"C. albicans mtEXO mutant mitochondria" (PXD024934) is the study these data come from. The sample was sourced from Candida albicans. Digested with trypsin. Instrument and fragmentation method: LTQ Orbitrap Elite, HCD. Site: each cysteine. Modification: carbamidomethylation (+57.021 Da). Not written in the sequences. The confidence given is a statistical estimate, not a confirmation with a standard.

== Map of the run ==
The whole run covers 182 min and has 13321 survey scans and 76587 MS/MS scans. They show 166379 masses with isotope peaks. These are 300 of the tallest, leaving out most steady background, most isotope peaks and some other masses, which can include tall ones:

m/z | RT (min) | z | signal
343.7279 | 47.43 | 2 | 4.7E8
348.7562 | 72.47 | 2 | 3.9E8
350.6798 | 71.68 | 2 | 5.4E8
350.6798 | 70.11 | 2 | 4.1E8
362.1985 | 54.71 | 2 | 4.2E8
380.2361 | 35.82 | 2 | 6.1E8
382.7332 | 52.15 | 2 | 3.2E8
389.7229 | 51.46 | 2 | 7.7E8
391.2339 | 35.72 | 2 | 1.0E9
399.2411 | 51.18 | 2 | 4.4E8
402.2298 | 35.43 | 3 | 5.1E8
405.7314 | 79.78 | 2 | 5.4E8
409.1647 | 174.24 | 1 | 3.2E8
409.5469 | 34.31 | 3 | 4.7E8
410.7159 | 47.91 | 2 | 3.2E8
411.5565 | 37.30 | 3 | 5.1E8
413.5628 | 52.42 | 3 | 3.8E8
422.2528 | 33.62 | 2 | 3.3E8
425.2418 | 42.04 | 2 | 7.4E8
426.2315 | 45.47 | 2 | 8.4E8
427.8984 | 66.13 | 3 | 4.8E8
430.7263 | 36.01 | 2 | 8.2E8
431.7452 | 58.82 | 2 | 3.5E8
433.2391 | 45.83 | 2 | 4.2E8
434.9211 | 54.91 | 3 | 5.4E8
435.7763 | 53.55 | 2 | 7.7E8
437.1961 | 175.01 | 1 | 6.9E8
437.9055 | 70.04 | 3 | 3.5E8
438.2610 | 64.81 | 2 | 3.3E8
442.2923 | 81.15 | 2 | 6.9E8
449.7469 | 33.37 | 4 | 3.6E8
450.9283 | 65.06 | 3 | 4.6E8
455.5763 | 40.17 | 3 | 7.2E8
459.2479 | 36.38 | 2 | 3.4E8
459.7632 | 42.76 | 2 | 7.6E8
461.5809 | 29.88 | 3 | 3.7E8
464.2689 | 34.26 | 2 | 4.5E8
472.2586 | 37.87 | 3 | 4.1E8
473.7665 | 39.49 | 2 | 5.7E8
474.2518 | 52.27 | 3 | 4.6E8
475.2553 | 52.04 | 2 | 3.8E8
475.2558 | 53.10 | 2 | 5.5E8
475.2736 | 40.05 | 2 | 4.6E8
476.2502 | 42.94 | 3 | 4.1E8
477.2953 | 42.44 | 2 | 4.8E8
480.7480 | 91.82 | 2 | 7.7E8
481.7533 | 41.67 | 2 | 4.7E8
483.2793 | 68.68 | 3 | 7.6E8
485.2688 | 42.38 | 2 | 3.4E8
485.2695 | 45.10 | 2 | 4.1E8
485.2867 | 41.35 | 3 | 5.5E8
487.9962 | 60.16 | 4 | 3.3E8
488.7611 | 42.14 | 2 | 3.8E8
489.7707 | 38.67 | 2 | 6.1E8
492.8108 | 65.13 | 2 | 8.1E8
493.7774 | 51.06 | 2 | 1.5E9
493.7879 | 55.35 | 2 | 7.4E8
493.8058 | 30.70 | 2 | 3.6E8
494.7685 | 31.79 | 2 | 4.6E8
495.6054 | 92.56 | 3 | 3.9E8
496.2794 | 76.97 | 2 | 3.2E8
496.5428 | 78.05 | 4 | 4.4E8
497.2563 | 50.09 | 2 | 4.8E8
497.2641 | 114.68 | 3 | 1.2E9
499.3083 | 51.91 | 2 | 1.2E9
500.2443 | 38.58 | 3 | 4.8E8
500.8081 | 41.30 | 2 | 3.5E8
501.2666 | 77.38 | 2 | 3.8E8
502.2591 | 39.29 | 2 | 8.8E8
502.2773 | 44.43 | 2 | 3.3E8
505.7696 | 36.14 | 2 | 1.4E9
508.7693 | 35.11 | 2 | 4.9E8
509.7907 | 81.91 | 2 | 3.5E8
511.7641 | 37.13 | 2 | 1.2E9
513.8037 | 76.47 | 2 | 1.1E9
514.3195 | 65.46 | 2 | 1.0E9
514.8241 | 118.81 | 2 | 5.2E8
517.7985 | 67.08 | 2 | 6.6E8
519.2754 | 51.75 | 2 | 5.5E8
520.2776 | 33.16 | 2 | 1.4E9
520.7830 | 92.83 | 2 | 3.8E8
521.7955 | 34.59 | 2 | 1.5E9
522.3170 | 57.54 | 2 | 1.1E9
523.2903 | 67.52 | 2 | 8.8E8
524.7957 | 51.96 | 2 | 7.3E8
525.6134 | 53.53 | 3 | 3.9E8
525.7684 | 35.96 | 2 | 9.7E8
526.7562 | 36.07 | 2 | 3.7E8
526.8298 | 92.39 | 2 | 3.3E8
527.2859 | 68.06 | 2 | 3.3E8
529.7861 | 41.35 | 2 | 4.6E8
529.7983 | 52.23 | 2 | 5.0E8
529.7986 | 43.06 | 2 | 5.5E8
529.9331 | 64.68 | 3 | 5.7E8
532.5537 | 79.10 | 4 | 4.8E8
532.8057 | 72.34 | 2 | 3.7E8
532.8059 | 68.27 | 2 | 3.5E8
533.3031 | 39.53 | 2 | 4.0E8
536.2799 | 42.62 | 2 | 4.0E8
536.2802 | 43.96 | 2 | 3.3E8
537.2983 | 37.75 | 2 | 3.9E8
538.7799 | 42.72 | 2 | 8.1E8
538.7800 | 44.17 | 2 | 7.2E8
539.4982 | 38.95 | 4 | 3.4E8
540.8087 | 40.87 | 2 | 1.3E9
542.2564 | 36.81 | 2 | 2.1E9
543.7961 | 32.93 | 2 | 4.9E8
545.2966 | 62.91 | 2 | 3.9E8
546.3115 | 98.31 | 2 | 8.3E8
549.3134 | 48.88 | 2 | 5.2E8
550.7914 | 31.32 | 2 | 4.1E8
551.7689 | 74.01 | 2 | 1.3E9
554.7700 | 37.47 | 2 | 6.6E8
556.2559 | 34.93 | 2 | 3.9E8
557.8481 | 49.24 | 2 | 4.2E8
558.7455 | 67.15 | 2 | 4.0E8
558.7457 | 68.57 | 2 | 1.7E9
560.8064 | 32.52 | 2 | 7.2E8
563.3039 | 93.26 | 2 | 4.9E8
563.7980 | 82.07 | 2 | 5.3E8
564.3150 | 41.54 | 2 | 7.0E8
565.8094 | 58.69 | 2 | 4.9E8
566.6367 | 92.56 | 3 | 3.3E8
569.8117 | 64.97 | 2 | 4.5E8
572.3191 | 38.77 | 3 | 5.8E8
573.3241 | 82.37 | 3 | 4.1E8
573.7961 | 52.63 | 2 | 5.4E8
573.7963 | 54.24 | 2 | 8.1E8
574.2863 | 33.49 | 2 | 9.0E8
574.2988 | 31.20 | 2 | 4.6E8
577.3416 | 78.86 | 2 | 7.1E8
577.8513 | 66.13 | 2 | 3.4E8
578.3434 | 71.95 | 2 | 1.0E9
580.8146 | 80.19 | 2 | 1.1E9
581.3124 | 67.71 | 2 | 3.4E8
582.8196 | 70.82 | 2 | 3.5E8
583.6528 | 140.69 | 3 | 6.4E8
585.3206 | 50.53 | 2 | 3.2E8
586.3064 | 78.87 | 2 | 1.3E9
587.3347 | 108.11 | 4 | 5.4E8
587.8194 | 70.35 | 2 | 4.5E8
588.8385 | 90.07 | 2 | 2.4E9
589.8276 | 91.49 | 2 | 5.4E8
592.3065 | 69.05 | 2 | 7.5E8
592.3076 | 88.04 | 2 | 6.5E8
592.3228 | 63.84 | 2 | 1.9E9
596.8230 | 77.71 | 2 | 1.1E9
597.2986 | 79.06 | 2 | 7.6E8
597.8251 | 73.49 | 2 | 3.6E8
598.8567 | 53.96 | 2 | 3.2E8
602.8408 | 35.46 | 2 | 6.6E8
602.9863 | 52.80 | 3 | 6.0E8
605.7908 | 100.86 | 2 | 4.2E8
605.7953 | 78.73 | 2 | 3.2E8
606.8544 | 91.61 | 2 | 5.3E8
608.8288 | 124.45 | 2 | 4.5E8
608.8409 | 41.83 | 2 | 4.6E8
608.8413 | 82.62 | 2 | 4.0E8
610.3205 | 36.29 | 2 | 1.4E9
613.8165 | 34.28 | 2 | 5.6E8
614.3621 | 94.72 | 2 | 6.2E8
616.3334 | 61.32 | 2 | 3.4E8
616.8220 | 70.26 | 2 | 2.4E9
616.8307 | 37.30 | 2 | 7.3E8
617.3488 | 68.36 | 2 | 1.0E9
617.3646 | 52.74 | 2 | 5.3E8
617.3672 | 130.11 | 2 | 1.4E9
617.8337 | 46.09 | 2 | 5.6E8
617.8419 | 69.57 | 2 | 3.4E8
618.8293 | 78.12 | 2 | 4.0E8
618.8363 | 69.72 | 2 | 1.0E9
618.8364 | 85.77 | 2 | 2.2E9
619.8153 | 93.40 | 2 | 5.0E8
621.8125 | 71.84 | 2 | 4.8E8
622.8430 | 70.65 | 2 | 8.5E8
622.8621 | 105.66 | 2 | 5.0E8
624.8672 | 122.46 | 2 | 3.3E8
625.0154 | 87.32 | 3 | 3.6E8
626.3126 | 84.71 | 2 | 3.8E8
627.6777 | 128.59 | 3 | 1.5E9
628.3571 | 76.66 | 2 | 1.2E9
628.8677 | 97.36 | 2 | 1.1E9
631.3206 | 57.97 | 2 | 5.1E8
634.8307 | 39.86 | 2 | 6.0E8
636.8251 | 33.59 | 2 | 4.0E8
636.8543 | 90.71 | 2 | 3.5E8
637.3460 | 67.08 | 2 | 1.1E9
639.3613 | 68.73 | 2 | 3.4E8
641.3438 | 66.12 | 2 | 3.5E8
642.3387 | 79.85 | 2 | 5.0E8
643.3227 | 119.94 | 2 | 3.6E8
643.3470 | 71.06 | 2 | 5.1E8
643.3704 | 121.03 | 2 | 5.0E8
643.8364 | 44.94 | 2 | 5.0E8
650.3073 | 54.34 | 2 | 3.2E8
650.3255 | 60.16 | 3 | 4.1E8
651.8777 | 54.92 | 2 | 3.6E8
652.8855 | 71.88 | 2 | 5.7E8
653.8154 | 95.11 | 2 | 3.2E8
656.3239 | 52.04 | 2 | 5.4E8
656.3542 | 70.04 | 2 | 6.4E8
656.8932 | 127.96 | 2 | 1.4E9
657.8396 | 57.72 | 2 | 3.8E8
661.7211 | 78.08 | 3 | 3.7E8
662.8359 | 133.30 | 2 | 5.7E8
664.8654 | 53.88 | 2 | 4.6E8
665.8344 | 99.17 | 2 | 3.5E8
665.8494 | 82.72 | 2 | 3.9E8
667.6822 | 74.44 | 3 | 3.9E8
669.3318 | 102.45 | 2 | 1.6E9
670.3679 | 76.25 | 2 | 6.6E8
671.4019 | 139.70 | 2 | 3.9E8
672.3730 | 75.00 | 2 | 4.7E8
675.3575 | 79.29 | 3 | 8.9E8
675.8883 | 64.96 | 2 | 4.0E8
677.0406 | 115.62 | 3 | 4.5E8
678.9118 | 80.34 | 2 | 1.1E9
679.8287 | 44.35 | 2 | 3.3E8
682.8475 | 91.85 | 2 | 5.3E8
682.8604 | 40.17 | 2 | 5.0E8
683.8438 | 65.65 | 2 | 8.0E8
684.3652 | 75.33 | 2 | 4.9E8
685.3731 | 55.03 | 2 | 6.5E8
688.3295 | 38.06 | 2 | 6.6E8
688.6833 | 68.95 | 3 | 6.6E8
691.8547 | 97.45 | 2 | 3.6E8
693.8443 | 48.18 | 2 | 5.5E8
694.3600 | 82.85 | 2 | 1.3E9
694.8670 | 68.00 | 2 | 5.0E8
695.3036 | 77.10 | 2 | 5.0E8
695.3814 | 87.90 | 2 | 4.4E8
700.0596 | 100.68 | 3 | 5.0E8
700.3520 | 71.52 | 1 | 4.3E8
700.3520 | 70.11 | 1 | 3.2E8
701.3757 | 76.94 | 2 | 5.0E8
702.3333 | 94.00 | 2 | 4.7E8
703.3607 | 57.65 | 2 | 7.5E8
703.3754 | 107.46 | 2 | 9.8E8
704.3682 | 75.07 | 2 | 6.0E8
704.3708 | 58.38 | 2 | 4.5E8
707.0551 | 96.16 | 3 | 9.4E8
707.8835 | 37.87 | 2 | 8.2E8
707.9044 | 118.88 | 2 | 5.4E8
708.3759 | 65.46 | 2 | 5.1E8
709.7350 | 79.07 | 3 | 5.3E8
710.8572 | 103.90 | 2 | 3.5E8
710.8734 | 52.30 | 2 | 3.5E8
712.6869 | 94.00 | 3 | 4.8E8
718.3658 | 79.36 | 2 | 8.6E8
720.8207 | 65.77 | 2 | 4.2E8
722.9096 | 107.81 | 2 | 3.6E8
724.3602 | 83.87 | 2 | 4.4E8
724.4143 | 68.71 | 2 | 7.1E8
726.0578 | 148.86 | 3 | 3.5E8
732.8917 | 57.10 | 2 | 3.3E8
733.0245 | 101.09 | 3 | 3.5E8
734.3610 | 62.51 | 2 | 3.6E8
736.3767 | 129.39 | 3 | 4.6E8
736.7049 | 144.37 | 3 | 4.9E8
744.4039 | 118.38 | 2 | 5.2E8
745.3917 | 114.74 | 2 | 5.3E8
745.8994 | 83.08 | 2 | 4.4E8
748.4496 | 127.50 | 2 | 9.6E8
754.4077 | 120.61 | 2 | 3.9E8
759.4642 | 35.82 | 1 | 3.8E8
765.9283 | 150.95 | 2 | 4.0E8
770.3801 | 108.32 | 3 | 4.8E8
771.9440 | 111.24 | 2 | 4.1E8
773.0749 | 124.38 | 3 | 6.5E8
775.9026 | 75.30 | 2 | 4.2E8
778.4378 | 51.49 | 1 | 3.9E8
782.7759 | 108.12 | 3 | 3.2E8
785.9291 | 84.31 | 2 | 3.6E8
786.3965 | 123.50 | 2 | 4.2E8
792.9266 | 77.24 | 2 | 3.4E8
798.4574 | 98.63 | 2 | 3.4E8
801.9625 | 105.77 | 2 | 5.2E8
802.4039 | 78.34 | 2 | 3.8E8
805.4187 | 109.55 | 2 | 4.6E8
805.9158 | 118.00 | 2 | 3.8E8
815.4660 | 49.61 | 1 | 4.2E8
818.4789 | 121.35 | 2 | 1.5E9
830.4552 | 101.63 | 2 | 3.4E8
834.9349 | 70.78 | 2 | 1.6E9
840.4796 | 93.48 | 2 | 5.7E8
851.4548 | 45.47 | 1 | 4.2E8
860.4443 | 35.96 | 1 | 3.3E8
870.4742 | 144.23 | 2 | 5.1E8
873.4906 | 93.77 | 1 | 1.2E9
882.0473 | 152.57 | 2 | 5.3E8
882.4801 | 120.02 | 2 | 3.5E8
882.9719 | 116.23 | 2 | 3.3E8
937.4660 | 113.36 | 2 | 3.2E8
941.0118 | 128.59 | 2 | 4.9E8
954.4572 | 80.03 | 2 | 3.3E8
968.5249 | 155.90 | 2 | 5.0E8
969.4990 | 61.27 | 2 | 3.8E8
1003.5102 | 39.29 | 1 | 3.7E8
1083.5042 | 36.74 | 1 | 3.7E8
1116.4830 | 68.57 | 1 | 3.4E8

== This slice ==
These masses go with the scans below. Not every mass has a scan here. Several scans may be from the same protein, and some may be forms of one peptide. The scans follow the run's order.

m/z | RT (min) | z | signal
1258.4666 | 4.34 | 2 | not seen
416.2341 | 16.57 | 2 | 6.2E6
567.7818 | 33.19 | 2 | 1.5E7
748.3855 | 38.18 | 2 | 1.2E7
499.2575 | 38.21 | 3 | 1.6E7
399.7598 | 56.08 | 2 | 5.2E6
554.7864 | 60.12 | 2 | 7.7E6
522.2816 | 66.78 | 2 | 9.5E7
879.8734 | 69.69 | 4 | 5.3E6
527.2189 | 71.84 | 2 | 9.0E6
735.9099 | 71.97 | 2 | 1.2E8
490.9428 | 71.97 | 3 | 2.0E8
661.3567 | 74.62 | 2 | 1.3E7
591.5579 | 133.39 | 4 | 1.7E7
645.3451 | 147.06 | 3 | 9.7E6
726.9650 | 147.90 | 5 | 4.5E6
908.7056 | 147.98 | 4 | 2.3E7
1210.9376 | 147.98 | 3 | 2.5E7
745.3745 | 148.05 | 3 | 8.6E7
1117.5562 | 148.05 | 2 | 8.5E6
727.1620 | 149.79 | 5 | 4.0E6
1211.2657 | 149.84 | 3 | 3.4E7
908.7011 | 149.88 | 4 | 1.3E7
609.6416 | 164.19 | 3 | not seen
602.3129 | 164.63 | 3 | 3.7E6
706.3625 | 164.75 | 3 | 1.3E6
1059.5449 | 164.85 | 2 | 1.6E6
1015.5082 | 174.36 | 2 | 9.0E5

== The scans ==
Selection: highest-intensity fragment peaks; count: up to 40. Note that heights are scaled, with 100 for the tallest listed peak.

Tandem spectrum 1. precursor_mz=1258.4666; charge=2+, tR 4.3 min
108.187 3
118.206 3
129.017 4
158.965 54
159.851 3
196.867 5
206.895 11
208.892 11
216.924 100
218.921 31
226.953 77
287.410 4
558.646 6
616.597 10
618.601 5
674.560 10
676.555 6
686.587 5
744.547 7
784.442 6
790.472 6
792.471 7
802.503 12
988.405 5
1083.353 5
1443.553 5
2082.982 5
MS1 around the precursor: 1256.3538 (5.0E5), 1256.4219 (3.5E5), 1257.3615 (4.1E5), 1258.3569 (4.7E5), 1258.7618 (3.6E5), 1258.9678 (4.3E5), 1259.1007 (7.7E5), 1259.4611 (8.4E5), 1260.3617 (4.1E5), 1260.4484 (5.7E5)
Proposed peptides: unknown

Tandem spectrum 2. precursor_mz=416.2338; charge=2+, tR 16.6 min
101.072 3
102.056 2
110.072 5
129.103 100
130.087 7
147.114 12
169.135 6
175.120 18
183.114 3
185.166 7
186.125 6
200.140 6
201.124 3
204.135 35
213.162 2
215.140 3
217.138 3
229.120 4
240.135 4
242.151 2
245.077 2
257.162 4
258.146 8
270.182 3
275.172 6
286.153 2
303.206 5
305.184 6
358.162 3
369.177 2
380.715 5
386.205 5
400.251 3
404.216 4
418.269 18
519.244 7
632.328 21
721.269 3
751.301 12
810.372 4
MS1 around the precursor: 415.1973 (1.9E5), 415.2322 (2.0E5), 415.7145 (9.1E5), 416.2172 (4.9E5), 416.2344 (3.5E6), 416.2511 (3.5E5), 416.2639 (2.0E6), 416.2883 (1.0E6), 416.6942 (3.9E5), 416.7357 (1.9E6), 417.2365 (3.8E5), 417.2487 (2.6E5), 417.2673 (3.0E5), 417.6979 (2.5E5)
Proposed peptides:
- AKLDEQK (confident, 99%)
From: protein disulfide-isomerase (PDI1, A0A1D8PR99)
Interpreted peaks: 147.114: y1, 275.172: y2, 404.216: y3, 519.244: y4, 632.328: y5, 380.715: y6(2+), 200.140: b2, 129.103: y1-H2O, 130.087: y1-NH3, 257.162: y2-H2O, 258.146: y2-NH3, 386.205: y3-H2O, 183.114: b2-NH3, 358.162: int(LDE), 101.072: imm Q, 102.056: imm E

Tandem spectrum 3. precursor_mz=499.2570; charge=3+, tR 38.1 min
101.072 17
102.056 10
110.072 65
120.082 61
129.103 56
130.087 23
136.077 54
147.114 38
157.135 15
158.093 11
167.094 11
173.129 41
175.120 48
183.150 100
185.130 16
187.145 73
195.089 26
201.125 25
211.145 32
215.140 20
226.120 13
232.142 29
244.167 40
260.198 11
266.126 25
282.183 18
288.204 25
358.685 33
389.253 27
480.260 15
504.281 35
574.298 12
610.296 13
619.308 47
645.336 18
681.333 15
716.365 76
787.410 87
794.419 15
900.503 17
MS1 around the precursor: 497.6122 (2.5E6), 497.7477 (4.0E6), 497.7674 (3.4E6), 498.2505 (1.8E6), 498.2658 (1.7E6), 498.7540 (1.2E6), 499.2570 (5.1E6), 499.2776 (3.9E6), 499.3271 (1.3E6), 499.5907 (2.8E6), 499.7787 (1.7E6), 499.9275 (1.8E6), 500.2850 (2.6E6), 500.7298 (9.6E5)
Proposed peptides:
- TIGHAVNSPDDTIR (confident, 99%)
From: Phosphomannomutase (PMM1, P31353)
Interpreted peaks: 175.120: y1, 288.204: y2, 389.253: y3, 504.281: y4, 619.308: y5, 716.365: y6, 358.685: y6(2+), 215.140: b2, 480.260: b5, 158.093: y1-NH3, 187.145: a2, 244.167: a3, 266.126: int(GHA), 110.072: imm H

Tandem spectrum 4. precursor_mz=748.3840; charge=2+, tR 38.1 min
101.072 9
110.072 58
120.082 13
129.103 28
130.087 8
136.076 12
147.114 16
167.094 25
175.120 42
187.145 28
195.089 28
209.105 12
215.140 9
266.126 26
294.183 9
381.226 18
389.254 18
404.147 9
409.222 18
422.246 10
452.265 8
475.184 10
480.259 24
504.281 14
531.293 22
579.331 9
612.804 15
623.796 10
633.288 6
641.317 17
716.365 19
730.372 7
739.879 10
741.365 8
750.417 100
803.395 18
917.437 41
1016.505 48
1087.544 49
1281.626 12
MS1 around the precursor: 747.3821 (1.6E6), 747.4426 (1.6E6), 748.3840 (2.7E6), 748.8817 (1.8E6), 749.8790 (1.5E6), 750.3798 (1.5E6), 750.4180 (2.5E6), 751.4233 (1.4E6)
The same neutral mass as scan 3, in a different charge state and at about the same time. The peaks in common include that scan's b2, b5, y1, y3, y4 and y6.
Proposed peptides:
- TIGHAVNSPDDTIR (confident, 99%)
From: Phosphomannomutase (PMM1, P31353)
Interpreted peaks: 175.120: y1, 389.254: y3, 504.281: y4, 716.365: y6, 803.395: y7, 917.437: y8, 1016.505: y9, 1087.544: y10, 612.804: y11(2+), 1281.626: y12, 641.317: y12(2+), 215.140: b2, 409.222: b4, 480.259: b5, 579.331: b6, 187.145: a2, 381.226: a4, 452.265: a5, 167.094: int(GH-CO), 195.089: int(GH), 209.105: int(HA), 266.126: int(GHA), 110.072: imm H

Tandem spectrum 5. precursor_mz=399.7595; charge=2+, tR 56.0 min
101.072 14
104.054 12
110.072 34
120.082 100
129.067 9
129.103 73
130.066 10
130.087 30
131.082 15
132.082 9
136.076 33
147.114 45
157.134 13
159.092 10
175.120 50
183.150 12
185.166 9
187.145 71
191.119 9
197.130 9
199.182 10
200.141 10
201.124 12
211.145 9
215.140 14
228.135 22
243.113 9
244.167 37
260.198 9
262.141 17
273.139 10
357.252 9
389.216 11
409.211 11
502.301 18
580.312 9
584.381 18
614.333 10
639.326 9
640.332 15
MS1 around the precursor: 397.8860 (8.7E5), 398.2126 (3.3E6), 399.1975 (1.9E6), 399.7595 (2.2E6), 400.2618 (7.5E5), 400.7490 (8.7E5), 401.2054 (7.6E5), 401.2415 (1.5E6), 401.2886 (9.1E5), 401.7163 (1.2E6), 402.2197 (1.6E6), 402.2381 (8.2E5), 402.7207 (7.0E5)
Proposed peptides:
- TIVQLPK (leaning, 70%)
- something unlisted (doubtful, 30%)
From: CBK1 kinase activator protein MOB2 (MOB2, Q5ABC6), if the peptide is right
Interpreted peaks: 147.114: y1, 244.167: y2, 357.252: y3, 584.381: y5, 215.140: b2, 129.103: y1-H2O, 130.087: y1-NH3, 197.130: b2-H2O, 187.145: a2, 101.072: imm Q

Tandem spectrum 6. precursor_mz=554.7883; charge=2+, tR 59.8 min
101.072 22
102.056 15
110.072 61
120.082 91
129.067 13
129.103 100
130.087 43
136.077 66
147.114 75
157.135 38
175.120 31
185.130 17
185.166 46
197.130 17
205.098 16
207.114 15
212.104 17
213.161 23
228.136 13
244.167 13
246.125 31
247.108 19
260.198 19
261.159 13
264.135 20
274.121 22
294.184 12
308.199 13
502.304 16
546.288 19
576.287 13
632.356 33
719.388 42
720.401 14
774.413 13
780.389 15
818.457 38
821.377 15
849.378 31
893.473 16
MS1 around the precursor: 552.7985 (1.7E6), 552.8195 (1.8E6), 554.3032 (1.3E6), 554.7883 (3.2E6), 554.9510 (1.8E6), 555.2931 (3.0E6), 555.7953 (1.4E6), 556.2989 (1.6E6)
Proposed peptides:
- GALNVDGAELK with a sodium ion in place of a proton (+21.982 Da) (unlocalised) (doubtful, 25%)
- something unlisted (leaning, 75%)
From: protein disulfide-isomerase (PDI1, A0A1D8PR99), if the peptide is right
Interpreted peaks: 147.114: y1, 260.198: y2, 129.067: b2, 849.378: b9, 129.103: y1-H2O, 130.087: y1-NH3, 101.072: a2, 821.377: a9, 102.056: imm E

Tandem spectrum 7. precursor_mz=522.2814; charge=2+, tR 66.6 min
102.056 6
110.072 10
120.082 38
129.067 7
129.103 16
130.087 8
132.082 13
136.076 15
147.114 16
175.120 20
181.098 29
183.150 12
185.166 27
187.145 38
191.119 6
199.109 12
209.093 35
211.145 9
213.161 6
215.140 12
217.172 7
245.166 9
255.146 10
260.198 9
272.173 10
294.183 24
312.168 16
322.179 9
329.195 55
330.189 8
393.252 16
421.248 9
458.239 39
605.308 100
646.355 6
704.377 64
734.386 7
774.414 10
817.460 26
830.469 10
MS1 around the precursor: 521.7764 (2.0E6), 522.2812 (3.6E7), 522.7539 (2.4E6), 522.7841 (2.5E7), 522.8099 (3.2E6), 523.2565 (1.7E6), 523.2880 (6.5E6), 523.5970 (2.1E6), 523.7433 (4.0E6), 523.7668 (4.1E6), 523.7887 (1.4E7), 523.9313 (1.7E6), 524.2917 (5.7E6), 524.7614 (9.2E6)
Proposed peptides:
- EPIVFEGPR (confident, 99%)
From: protein disulfide-isomerase (PDI1, A0A1D8PR99)
Interpreted peaks: 175.120: y1, 272.173: y2, 329.195: y3, 458.239: y4, 605.308: y5, 704.377: y6, 817.460: y7, 255.146: y2-NH3, 312.168: y3-NH3, 209.093: b2-H2O, 322.179: b3-H2O, 421.248: b4-H2O, 102.056: a1, 199.109: a2, 183.150: int(PI-CO), 185.166: int(IV-CO), 211.145: int(PI), 213.161: int(IV), 120.082: imm F

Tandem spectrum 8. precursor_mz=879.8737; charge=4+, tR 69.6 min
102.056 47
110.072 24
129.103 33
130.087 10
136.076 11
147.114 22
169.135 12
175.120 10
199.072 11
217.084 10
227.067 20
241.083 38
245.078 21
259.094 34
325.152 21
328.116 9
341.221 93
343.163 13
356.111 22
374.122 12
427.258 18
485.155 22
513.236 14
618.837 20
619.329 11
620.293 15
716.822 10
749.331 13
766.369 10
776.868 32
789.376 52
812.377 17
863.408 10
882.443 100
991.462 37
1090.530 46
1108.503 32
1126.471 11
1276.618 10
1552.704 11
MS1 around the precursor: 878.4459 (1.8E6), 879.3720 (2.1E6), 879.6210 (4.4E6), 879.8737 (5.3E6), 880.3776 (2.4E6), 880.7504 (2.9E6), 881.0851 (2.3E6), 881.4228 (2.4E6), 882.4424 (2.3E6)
Proposed peptides:
- EDEEVEEEKEEEEEEAPVEDKENVEHDEL as its M+2 isotope (tentative, 60%)
- something unlisted (tentative, 40%)
From: protein disulfide-isomerase (PDI1, A0A1D8PR99), if the peptide is right
Interpreted peaks: 513.236: y4, 1552.704: y13, 776.868: y13(2+), 812.377: y14(2+), 245.078: b2, 374.122: b3, 1126.471: y19-NH3(2+), 227.067: b2-H2O, 356.111: b3-H2O, 485.155: b4-H2O, 102.056: a1, 217.084: a2, 325.152: int(ENV-H2O), 343.163: int(ENV), 110.072: imm H

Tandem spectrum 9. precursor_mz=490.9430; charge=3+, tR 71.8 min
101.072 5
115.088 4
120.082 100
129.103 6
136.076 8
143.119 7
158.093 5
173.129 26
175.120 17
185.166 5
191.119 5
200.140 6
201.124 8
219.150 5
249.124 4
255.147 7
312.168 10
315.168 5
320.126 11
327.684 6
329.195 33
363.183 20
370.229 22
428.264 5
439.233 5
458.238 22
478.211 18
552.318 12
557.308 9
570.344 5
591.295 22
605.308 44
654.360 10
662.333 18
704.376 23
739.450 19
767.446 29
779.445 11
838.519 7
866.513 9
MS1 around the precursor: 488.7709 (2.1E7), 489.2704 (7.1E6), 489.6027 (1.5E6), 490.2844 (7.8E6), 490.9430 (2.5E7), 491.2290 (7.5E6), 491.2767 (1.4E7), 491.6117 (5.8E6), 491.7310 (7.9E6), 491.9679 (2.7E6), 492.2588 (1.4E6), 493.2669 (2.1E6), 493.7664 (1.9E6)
Compared with scan 7, the neutral mass is about 427.26 Da heavier. The peaks in common include that scan's y1, y3, y4, y5 and y6.
Proposed peptides:
- TGIREPIVFEGPR (confident, 99%)
From: protein disulfide-isomerase (PDI1, A0A1D8PR99)
Interpreted peaks: 175.120: y1, 329.195: y3, 458.238: y4, 605.308: y5, 704.376: y6, 428.264: b4, 557.308: b5, 654.360: b6, 327.684: b6(2+), 767.446: b7, 866.513: b8, 158.093: y1-NH3, 255.147: y2-NH3, 312.168: y3-NH3, 739.450: a7, 838.519: a8, 120.082: imm F
Likely co-fragmented peptide: GDFAIDMGR [z=2] - 320.126: b3, 363.183: y3, 478.211: y4, 591.295: y5, 662.333: y6

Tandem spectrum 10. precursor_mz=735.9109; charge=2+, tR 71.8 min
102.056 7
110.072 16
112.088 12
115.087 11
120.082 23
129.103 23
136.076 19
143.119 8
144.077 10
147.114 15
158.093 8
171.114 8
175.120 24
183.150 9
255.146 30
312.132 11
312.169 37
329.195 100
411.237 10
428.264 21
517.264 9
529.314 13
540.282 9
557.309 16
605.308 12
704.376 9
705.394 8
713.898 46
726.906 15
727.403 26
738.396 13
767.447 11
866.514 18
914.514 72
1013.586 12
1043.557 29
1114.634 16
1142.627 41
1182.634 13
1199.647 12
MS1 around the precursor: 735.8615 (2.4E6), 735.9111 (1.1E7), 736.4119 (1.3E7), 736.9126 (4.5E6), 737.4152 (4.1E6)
The same neutral mass as scan 9, at another charge and at about the same time. Recurring here: that scan's b4, b5, b7, b8, y1, y3, y5 and y6.
Proposed peptides:
- TGIREPIVFEGPR (confident, 99%)
From: protein disulfide-isomerase (PDI1, A0A1D8PR99)
Interpreted peaks: 175.120: y1, 329.195: y3, 605.308: y5, 704.376: y6, 914.514: y8, 1043.557: y9, 428.264: b4, 557.309: b5, 767.447: b7, 866.514: b8, 1013.586: b9, 1142.627: b10, 1199.647: b11, 158.093: y1-NH3, 255.146: y2-NH3, 312.169: y3-NH3, 411.237: b4-NH3, 540.282: b5-NH3, 529.314: a5, 1114.634: a10, 726.906: p-H2O(2+), 727.403: p-NH3(2+), 143.119: int(GI-CO), 171.114: int(GI), 102.056: imm E, 112.088: imm R-NH3, 120.082: imm F

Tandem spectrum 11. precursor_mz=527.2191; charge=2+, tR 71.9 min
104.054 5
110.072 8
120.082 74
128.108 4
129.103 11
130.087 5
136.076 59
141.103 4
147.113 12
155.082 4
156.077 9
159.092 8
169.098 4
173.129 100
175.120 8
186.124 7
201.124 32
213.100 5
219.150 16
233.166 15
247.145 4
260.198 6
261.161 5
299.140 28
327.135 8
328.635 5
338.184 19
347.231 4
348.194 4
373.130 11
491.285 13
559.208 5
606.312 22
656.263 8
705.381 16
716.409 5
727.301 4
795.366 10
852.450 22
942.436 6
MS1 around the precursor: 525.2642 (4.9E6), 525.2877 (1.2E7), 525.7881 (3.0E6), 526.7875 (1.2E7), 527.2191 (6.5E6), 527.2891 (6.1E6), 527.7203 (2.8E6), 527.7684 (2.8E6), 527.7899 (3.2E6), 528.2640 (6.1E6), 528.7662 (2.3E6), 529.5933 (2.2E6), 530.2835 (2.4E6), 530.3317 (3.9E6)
Proposed peptides:
- YYAPWCGH (fairly confident, 95%)
From: protein disulfide-isomerase (PDI1, A0A1D8PR99)
Interpreted peaks: 156.077: y1, 213.100: y2, 373.130: y3, 559.208: y4, 656.263: y5, 328.635: y5(2+), 727.301: y6, 327.135: b2, 299.140: a2, 110.072: imm H, 136.076: imm Y, 159.092: imm W

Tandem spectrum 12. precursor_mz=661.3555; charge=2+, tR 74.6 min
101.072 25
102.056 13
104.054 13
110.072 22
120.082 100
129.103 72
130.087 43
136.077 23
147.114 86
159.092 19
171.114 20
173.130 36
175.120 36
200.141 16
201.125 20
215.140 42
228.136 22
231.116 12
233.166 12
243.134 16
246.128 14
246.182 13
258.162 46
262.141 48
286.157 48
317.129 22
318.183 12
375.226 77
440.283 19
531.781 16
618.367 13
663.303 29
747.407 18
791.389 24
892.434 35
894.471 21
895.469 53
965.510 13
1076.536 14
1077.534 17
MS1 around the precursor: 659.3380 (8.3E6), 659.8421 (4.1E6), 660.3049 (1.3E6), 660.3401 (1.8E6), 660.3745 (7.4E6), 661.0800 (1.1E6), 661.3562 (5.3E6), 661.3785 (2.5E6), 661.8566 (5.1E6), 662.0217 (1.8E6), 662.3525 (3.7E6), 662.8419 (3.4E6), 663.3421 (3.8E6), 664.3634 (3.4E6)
Proposed peptides:
- LEQTDKDVFVK (doubtful, 35%)
- something unlisted (leaning, 65%)
From: protein disulfide-isomerase (PDI1, A0A1D8PR99), if the peptide is right
Interpreted peaks: 147.114: y1, 246.182: y2, 243.134: b2, 1076.536: b9, 129.103: y1-H2O, 130.087: y1-NH3, 531.781: y9-NH3(2+), 215.140: a2, 101.072: imm Q, 102.056: imm E, 120.082: imm F, 1077.534: b9+i

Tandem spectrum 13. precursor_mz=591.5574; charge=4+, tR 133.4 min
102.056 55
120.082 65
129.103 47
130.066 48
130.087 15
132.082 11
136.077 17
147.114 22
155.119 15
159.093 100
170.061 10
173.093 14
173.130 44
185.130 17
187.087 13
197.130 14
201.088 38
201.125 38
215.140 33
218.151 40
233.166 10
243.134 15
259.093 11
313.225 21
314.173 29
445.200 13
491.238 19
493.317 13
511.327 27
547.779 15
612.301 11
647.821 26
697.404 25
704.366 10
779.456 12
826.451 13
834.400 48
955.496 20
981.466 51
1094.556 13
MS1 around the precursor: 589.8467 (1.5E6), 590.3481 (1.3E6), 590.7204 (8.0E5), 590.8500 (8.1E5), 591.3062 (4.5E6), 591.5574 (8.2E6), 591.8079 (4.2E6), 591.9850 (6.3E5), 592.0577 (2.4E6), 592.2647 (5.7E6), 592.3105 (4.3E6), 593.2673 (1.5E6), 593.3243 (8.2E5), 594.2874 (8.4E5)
Proposed peptides:
- KLAPTWEELAEIFGSNKDDAK as its M+1 isotope (confident, 99%)
From: protein disulfide-isomerase (PDI1, A0A1D8PR99)
Interpreted peaks: 147.114: y1, 218.151: y2, 834.400: y8, 981.466: y9, 491.238: y9(2+), 1094.556: y10, 547.779: y10(2+), 612.301: y11(2+), 647.821: y12(2+), 704.366: y13(2+), 313.225: b3, 511.327: b5, 697.404: b6, 826.451: b7, 955.496: b8, 129.103: y1-H2O, 130.087: y1-NH3, 201.125: y2-NH3, 197.130: b4-NH3(2+), 493.317: b5-H2O, 173.093: int(AE-CO), 185.130: int(LA), 201.088: int(AE), 215.140: int(EL-CO), 243.134: int(EL), 259.093: int(EE), 314.173: int(ELA), 102.056: imm E, 120.082: imm F, 159.093: imm W

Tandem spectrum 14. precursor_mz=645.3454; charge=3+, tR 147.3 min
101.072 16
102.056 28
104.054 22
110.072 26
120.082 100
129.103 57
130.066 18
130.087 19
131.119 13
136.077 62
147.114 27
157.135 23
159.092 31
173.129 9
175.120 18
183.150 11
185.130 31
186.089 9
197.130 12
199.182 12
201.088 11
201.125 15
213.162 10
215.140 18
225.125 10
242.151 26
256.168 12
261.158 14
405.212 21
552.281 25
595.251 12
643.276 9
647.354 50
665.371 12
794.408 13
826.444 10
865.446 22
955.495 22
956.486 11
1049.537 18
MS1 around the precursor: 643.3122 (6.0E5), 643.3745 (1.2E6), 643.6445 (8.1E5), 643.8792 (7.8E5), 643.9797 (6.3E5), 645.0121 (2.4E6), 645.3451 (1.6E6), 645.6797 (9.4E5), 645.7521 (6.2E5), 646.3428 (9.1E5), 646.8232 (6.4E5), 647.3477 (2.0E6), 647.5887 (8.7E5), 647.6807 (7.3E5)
Proposed peptides:
- KLAPTWEELAEIFGSNK as its M+1 isotope (confident, 99%)
From: protein disulfide-isomerase (PDI1, A0A1D8PR99)
Interpreted peaks: 147.114: y1, 261.158: y2, 405.212: y4, 552.281: y5, 665.371: y6, 794.408: y7, 865.446: y8, 256.168: b5(2+), 826.444: b7, 955.495: b8, 129.103: y1-H2O, 130.087: y1-NH3, 647.354: y6-H2O, 197.130: b4-NH3(2+), 157.135: int(LA-CO), 185.130: int(LA), 201.088: int(AE), 643.276: int(PTWEE), 102.056: imm E, 120.082: imm F, 159.092: imm W

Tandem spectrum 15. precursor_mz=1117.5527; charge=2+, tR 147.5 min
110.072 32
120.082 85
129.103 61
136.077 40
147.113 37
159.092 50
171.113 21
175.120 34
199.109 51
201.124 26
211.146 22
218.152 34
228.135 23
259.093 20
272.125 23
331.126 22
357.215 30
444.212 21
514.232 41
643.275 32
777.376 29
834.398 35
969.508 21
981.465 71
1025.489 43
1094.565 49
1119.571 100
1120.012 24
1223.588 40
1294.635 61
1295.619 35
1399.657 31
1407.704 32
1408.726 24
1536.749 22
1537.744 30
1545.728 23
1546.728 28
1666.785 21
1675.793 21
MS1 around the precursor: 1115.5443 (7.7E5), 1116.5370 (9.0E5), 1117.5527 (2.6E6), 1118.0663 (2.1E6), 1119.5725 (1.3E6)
Proposed peptides:
- LAPTWEELAEIFGSNKDDAK (fairly confident, 90%)
From: protein disulfide-isomerase (PDI1, A0A1D8PR99)
Interpreted peaks: 147.113: y1, 218.152: y2, 777.376: y7, 834.398: y8, 981.465: y9, 1094.565: y10, 1223.588: y11, 1294.635: y12, 1407.704: y13, 1536.749: y14, 1025.489: y18(2+), 129.103: y1-H2O, 201.124: y2-NH3, 171.113: int(PT-CO), 199.109: int(PT), 259.093: int(EE), 514.232: int(PTWE), 643.275: int(PTWEE), 120.082: imm F, 159.092: imm W, 1537.744: y14+i

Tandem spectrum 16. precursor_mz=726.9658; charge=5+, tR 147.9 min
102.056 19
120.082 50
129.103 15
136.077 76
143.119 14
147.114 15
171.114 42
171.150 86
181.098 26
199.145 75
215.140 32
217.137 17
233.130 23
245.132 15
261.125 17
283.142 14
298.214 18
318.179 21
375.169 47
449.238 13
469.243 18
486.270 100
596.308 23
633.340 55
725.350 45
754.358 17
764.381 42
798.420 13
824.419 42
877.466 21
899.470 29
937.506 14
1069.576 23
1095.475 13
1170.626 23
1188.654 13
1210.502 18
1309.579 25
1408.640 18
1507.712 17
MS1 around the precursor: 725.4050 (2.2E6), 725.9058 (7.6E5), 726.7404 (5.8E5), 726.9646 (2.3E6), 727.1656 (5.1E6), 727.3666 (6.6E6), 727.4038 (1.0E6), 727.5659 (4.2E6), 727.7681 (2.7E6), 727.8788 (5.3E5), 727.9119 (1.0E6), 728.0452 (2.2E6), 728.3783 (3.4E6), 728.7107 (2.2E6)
Proposed peptides:
- VVVADIDHTNNDVDVPYNIEGYPTLLMFPANGK (fairly confident, 90%)
From: protein disulfide-isomerase (PDI1, A0A1D8PR99)
Interpreted peaks: 147.114: y1, 318.179: y3, 486.270: y5, 633.340: y6, 764.381: y7, 877.466: y8, 1188.654: y11, 199.145: b2, 298.214: b3, 1507.712: b14, 754.358: b14(2+), 129.103: y1-H2O, 469.243: y5-NH3, 171.150: a2, 143.119: int(VA-CO), 171.114: int(VA), 215.140: int(TL), 217.137: int(LM-CO), 233.130: int(PY-CO), 245.132: int(LM), 261.125: int(PY), 283.142: int(PAN), 375.169: int(PYN), 102.056: imm E, 120.082: imm F, 136.077: imm Y

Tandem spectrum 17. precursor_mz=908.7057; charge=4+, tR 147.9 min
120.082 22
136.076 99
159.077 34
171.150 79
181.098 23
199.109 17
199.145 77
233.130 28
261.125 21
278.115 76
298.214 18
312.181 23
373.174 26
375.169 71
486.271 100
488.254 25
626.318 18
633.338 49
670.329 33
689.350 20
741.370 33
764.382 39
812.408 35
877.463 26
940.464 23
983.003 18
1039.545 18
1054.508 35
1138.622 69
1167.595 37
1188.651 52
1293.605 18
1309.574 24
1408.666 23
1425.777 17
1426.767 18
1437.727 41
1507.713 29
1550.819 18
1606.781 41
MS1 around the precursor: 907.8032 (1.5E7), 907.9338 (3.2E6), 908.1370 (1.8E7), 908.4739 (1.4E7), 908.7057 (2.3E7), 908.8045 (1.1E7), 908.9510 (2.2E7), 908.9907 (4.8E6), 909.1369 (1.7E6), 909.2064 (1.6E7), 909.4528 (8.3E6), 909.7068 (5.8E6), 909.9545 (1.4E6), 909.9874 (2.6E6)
Proposed peptides:
- VVVADIDHTNNDVDVPYNIEGYPTLLMFPANGK as its M+1 isotope (fairly confident, 85%)
- something unlisted (doubtful, 15%)
From: protein disulfide-isomerase (PDI1, A0A1D8PR99)
Interpreted peaks: 486.271: y5, 633.338: y6, 764.382: y7, 877.463: y8, 1188.651: y11, 199.145: b2, 298.214: b3, 1293.605: b12, 1507.713: b14, 1606.781: b15, 171.150: a2, 181.098: int(PT-H2O), 199.109: int(PT), 233.130: int(PY-CO), 261.125: int(PY), 278.115: int(YN), 375.169: int(PYN), 488.254: int(PYNI), 120.082: imm F, 136.076: imm Y

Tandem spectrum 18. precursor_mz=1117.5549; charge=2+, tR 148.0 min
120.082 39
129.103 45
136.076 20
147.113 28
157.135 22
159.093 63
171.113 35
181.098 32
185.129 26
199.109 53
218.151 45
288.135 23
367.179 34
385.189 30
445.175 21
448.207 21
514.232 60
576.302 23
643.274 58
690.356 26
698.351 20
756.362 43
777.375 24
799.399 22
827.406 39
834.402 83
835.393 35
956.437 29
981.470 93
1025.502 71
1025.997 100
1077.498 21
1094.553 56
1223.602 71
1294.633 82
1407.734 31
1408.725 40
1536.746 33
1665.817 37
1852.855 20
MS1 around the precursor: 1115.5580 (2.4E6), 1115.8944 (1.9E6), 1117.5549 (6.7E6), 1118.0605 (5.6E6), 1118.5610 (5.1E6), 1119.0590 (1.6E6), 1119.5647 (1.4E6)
The same precursor as scan 15. Shared peaks include that scan's y8, y9, y10, y11, y12, y13, y14 and y18(2+).
Proposed peptides:
- LAPTWEELAEIFGSNKDDAK (confident, 99%)
From: protein disulfide-isomerase (PDI1, A0A1D8PR99)
Interpreted peaks: 147.113: y1, 218.151: y2, 448.207: y4, 576.302: y5, 690.356: y6, 777.375: y7, 834.402: y8, 981.470: y9, 1094.553: y10, 1223.602: y11, 1294.633: y12, 1407.734: y13, 1536.746: y14, 1665.817: y15, 1025.502: y18(2+), 185.129: b2, 698.351: b6, 827.406: b7, 129.103: y1-H2O, 157.135: a2, 799.399: a7, 171.113: int(PT-CO), 181.098: int(PT-H2O), 199.109: int(PT), 288.135: int(TW), 367.179: int(PTW-H2O), 385.189: int(PTW), 445.175: int(WEE), 514.232: int(PTWE), 643.274: int(PTWEE), 756.362: int(PTWEEL), 120.082: imm F, 159.093: imm W, 1025.997: y18(2+)+i

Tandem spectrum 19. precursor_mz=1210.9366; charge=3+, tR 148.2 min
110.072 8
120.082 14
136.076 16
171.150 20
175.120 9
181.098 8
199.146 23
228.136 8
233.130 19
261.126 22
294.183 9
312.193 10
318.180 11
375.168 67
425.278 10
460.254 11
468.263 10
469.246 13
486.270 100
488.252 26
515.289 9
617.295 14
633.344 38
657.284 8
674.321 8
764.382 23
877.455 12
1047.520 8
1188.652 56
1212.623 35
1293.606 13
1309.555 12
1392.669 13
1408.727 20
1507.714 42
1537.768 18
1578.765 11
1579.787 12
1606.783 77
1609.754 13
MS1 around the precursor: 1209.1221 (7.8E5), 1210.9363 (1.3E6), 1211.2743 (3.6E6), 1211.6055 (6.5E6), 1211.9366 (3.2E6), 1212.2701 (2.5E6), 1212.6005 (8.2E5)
Same neutral mass as scan 16, at another charge and at about the same time. Shared peaks include that scan's b2, b14, y3, y5, y6, y7, y8 and y11.
Proposed peptides:
- VVVADIDHTNNDVDVPYNIEGYPTLLMFPANGK (fairly confident, 90%)
From: protein disulfide-isomerase (PDI1, A0A1D8PR99)
Interpreted peaks: 318.180: y3, 486.270: y5, 633.344: y6, 764.382: y7, 877.455: y8, 1188.652: y11, 1408.727: y13, 1537.768: y14, 199.146: b2, 1293.606: b12, 1392.669: b13, 1507.714: b14, 1606.783: b15, 1047.520: b19(2+), 469.246: y5-NH3, 171.150: a2, 228.136: int(NI), 233.130: int(PY-CO), 261.126: int(PY), 294.183: int(PTL-H2O), 312.193: int(PTL), 375.168: int(PYN), 425.278: int(PTLL), 488.252: int(PYNI), 617.295: int(PYNIE), 674.321: int(PYNIEG), 110.072: imm H, 120.082: imm F, 136.076: imm Y

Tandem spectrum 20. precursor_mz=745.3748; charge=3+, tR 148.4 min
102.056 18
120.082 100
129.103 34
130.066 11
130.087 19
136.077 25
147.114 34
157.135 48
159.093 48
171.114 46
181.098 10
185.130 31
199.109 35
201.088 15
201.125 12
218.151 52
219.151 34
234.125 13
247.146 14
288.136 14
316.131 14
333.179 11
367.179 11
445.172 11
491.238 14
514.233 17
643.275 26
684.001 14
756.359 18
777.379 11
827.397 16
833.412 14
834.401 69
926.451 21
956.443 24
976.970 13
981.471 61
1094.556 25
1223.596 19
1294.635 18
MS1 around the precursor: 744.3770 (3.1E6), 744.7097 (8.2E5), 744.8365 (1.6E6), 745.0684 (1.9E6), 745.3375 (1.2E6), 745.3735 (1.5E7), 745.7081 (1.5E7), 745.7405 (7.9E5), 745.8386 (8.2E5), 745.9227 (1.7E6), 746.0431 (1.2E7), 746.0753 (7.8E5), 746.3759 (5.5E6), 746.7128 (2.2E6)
The same neutral mass as scan 18, in a different charge state and at about the same time. The peaks in common include scan 18's y1, y2, y7, y8, y9, y10, y11 and y12.
Proposed peptides:
- LAPTWEELAEIFGSNKDDAK (confident, 99%)
From: protein disulfide-isomerase (PDI1, A0A1D8PR99)
Interpreted peaks: 147.114: y1, 218.151: y2, 333.179: y3, 777.379: y7, 834.401: y8, 981.471: y9, 491.238: y9(2+), 1094.556: y10, 1223.596: y11, 1294.635: y12, 833.412: y15(2+), 926.451: y16(2+), 976.970: y17(2+), 684.001: y18(3+), 185.130: b2, 827.397: b7, 129.103: y1-H2O, 130.087: y1-NH3, 201.125: y2-NH3, 157.135: a2, 171.114: int(PT-CO), 181.098: int(PT-H2O), 199.109: int(PT), 201.088: int(AE), 288.136: int(TW), 316.131: int(WE), 445.172: int(WEE), 514.233: int(PTWE), 643.275: int(PTWEE), 756.359: int(PTWEEL), 102.056: imm E, 120.082: imm F, 159.093: imm W

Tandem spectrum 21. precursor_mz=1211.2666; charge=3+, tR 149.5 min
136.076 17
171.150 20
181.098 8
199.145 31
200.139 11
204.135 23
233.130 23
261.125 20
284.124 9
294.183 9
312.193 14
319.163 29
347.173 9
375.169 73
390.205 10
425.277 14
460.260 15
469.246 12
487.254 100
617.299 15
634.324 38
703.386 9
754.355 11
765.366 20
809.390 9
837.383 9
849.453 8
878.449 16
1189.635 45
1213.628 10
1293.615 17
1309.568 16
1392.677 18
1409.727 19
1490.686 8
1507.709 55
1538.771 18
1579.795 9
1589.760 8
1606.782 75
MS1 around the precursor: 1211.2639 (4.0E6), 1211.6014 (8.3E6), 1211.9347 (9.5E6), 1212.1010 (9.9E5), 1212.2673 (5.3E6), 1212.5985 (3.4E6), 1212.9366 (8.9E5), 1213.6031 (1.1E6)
Compared with scan 16, the neutral mass is about 0.99 Da heavier. Shared peaks include scan 16's b2, b14 and b14(2+). Shifted by that mass: that scan's y3 to 319.163, y5 to 487.254, y6 to 634.324, y7 to 765.366, y8 to 878.449.
Proposed peptides:
- VVVADIDHTNNDVDVPYNIEGYPTLLMFPAN(deam)GK (confident, 99%)
From: protein disulfide-isomerase (PDI1, A0A1D8PR99)
Interpreted peaks: 204.135: y2, 319.163: y3, 390.205: y4, 487.254: y5, 634.324: y6, 765.366: y7, 878.449: y8, 1189.635: y11, 1409.727: y13, 1538.771: y14, 199.145: b2, 849.453: b8, 1293.615: b12, 1392.677: b13, 1507.709: b14, 754.355: b14(2+), 1606.782: b15, 617.299: y6-NH3, 1490.686: b14-NH3, 1589.760: b15-NH3, 171.150: a2, 233.130: int(PY-CO), 261.125: int(PY), 284.124: int(PAN(deam)), 294.183: int(PTL-H2O), 312.193: int(PTL), 375.169: int(PYN), 425.277: int(PTLL), 703.386: int(PTLLMF), 136.076: imm Y

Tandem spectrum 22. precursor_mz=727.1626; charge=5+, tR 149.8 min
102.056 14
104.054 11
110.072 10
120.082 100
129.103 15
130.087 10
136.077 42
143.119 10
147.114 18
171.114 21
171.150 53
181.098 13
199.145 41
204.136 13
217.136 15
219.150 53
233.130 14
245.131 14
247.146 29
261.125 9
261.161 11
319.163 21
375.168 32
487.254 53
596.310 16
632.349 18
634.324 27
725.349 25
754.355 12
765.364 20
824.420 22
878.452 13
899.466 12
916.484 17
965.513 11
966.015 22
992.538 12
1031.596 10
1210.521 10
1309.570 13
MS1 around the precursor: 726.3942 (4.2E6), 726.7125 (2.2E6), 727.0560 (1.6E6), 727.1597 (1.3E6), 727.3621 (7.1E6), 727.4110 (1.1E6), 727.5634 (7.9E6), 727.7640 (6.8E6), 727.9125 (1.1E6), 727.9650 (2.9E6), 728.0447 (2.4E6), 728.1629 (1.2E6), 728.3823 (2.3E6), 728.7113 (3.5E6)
Same neutral mass as scan 21, at another charge and at about the same time. The peaks in common include that scan's b2, b14(2+), y2, y3, y5, y6, y7 and y8.
Proposed peptides:
- VVVADIDHTNNDVDVPYNIEGYPTLLMFPAN(deam)GK (fairly confident, 90%)
From: protein disulfide-isomerase (PDI1, A0A1D8PR99)
Interpreted peaks: 147.114: y1, 204.136: y2, 319.163: y3, 487.254: y5, 634.324: y6, 765.364: y7, 878.452: y8, 199.145: b2, 754.355: b14(2+), 129.103: y1-H2O, 130.087: y1-NH3, 171.150: a2, 143.119: int(VA-CO), 171.114: int(VA), 217.136: int(LM-CO), 233.130: int(PY-CO), 245.131: int(LM), 261.125: int(PY), 375.168: int(PYN), 102.056: imm E, 104.054: imm M, 110.072: imm H, 120.082: imm F, 136.077: imm Y

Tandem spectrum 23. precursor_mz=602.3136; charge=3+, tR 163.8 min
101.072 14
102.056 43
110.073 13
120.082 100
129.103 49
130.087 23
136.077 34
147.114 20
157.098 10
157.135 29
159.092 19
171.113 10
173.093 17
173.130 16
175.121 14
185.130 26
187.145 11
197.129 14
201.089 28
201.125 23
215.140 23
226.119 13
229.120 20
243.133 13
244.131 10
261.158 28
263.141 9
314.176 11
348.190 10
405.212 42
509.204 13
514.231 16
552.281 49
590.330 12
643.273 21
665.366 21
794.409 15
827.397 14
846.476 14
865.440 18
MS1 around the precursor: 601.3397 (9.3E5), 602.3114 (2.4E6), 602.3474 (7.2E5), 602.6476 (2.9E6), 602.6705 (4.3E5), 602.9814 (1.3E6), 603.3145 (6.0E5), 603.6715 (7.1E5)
Relative to scan 15, the neutral mass is about 429.17 Da lighter. The peaks in common include scan 15's y1. Shifted by that mass: that scan's y9 to 552.281 (y5 here), y11 to 794.409 (y7 here).
Proposed peptides:
- LAPTWEELAEIFGSNK (confident, 99%)
From: protein disulfide-isomerase (PDI1, A0A1D8PR99)
Interpreted peaks: 147.114: y1, 261.158: y2, 348.190: y3, 405.212: y4, 552.281: y5, 665.366: y6, 794.409: y7, 865.440: y8, 185.130: b2, 827.397: b7, 129.103: y1-H2O, 130.087: y1-NH3, 244.131: y2-NH3, 157.135: a2, 173.093: int(AE-CO), 201.089: int(AE), 215.140: int(EL-CO), 243.133: int(EL), 514.231: int(PTWE), 643.273: int(PTWEE), 102.056: imm E, 120.082: imm F, 159.092: imm W

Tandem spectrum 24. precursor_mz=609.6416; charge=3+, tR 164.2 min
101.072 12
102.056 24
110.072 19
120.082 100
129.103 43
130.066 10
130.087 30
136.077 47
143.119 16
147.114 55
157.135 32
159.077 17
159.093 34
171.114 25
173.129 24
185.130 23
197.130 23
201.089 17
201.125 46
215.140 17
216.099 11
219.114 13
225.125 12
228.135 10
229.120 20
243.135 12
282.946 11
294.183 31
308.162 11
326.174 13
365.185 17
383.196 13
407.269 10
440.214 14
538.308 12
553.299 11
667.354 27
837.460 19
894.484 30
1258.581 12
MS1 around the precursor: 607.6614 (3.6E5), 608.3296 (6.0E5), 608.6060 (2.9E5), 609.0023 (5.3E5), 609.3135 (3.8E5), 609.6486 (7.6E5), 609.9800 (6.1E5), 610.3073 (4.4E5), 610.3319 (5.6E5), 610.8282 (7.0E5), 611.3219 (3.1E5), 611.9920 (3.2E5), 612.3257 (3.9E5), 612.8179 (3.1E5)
Proposed peptides: unassigned

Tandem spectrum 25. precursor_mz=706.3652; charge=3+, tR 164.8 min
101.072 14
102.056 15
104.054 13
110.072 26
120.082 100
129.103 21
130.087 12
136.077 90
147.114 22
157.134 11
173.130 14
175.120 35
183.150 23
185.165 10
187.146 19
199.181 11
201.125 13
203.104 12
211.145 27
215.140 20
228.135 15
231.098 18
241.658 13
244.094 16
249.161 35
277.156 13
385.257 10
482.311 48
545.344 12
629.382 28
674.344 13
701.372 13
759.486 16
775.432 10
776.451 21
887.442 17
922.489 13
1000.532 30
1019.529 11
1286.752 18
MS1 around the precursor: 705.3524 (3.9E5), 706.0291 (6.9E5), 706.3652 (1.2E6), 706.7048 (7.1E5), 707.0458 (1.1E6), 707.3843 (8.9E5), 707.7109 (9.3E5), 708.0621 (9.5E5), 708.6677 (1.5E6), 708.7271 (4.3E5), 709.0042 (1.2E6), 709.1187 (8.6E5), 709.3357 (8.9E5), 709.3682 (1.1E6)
Proposed peptides: no reliable match

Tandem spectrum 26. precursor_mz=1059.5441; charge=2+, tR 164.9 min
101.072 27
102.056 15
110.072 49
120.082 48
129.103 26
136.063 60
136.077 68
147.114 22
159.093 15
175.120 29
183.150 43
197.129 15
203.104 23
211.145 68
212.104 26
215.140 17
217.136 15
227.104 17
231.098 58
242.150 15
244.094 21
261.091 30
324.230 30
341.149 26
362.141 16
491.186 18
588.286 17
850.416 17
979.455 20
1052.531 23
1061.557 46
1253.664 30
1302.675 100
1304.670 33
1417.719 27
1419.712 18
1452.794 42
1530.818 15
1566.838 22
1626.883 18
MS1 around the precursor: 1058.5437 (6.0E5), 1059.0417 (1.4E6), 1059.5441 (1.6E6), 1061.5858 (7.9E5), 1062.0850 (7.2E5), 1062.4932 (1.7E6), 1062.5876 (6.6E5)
Proposed peptides:
- TEMEPLLPLIENFEQQGK as its M+2 isotope (fairly confident, 90%)
From: CBK1 kinase activator protein MOB2 (MOB2, Q5ABC6)
Interpreted peaks: 147.114: y1, 850.416: y7, 979.455: y8, 1302.675: y11, 231.098: b2, 362.141: b3, 491.186: b4, 129.103: y1-H2O, 203.104: a2, 324.230: int(PLL), 101.072: imm Q, 102.056: imm E, 120.082: imm F

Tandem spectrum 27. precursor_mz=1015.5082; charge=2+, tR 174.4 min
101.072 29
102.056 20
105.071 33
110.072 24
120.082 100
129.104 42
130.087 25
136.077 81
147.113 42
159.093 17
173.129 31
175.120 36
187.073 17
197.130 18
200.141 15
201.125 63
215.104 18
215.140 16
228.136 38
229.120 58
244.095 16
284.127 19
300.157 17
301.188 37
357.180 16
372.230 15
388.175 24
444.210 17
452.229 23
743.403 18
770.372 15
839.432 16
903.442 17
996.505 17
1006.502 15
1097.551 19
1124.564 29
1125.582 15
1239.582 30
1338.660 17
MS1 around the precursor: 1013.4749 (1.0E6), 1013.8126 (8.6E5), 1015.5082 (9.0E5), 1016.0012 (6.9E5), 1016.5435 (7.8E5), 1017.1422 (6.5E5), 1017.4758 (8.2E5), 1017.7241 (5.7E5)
Proposed peptides: none found

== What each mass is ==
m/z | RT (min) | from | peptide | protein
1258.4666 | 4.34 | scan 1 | unknown | -
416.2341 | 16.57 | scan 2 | AKLDEQK | PDI1
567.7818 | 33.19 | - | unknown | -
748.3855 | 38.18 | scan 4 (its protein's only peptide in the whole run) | TIGHAVNSPDDTIR | PMM1 (rests on one peptide)
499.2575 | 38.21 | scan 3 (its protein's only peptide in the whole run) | TIGHAVNSPDDTIR | PMM1 (rests on one peptide)
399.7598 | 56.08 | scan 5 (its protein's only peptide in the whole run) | TIVQLPK (uncertain) | MOB2, if the peptide is right (rests on one peptide)
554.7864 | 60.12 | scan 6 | GALNVDGAELK with a sodium ion in place of a proton (+21.982 Da); the site is not settled (only a guess) | PDI1, if the peptide is right
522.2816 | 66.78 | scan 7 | EPIVFEGPR | PDI1
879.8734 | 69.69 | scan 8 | EDEEVEEEKEEEEEEAPVEDKENVEHDEL as its M+2 isotope (uncertain) | PDI1, if the peptide is right
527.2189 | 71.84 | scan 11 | YYAPWCGH | PDI1
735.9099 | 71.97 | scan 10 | TGIREPIVFEGPR | PDI1
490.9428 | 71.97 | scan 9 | TGIREPIVFEGPR | PDI1
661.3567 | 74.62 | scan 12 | LEQTDKDVFVK (only a guess) | PDI1, if the peptide is right
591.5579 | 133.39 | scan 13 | KLAPTWEELAEIFGSNKDDAK as its M+1 isotope | PDI1
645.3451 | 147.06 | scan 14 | KLAPTWEELAEIFGSNK as its M+1 isotope | PDI1
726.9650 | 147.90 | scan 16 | VVVADIDHTNNDVDVPYNIEGYPTLLMFPANGK | PDI1
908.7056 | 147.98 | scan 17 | VVVADIDHTNNDVDVPYNIEGYPTLLMFPANGK as its M+1 isotope | PDI1
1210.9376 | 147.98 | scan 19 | VVVADIDHTNNDVDVPYNIEGYPTLLMFPANGK | PDI1
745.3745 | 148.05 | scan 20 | LAPTWEELAEIFGSNKDDAK | PDI1
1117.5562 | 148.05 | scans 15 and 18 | LAPTWEELAEIFGSNKDDAK | PDI1
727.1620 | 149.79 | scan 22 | VVVADIDHTNNDVDVPYNIEGYPTLLMFPAN(deam)GK | PDI1
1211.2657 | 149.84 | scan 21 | VVVADIDHTNNDVDVPYNIEGYPTLLMFPAN(deam)GK | PDI1
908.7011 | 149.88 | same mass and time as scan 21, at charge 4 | VVVADIDHTNNDVDVPYNIEGYPTLLMFPAN(deam)GK | PDI1
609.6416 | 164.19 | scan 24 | unknown | -
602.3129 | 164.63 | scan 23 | LAPTWEELAEIFGSNK | PDI1
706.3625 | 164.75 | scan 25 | unknown | -
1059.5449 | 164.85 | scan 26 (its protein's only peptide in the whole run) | TEMEPLLPLIENFEQQGK as its M+2 isotope | MOB2 (rests on one peptide)
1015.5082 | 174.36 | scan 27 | unknown | -

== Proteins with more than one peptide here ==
- Scans 2, 7, 9, 10, 11, 13, 14, 15, 16, 17, 18, 19, 20, 21, 22 and 23: 9 peptides of protein disulfide-isomerase (PDI1, A0A1D8PR99). These scans cover residues 417-424, 427-480, 485-497 and 521-527 of its 559 residues. Scans 6, 8 and 12 may belong here too.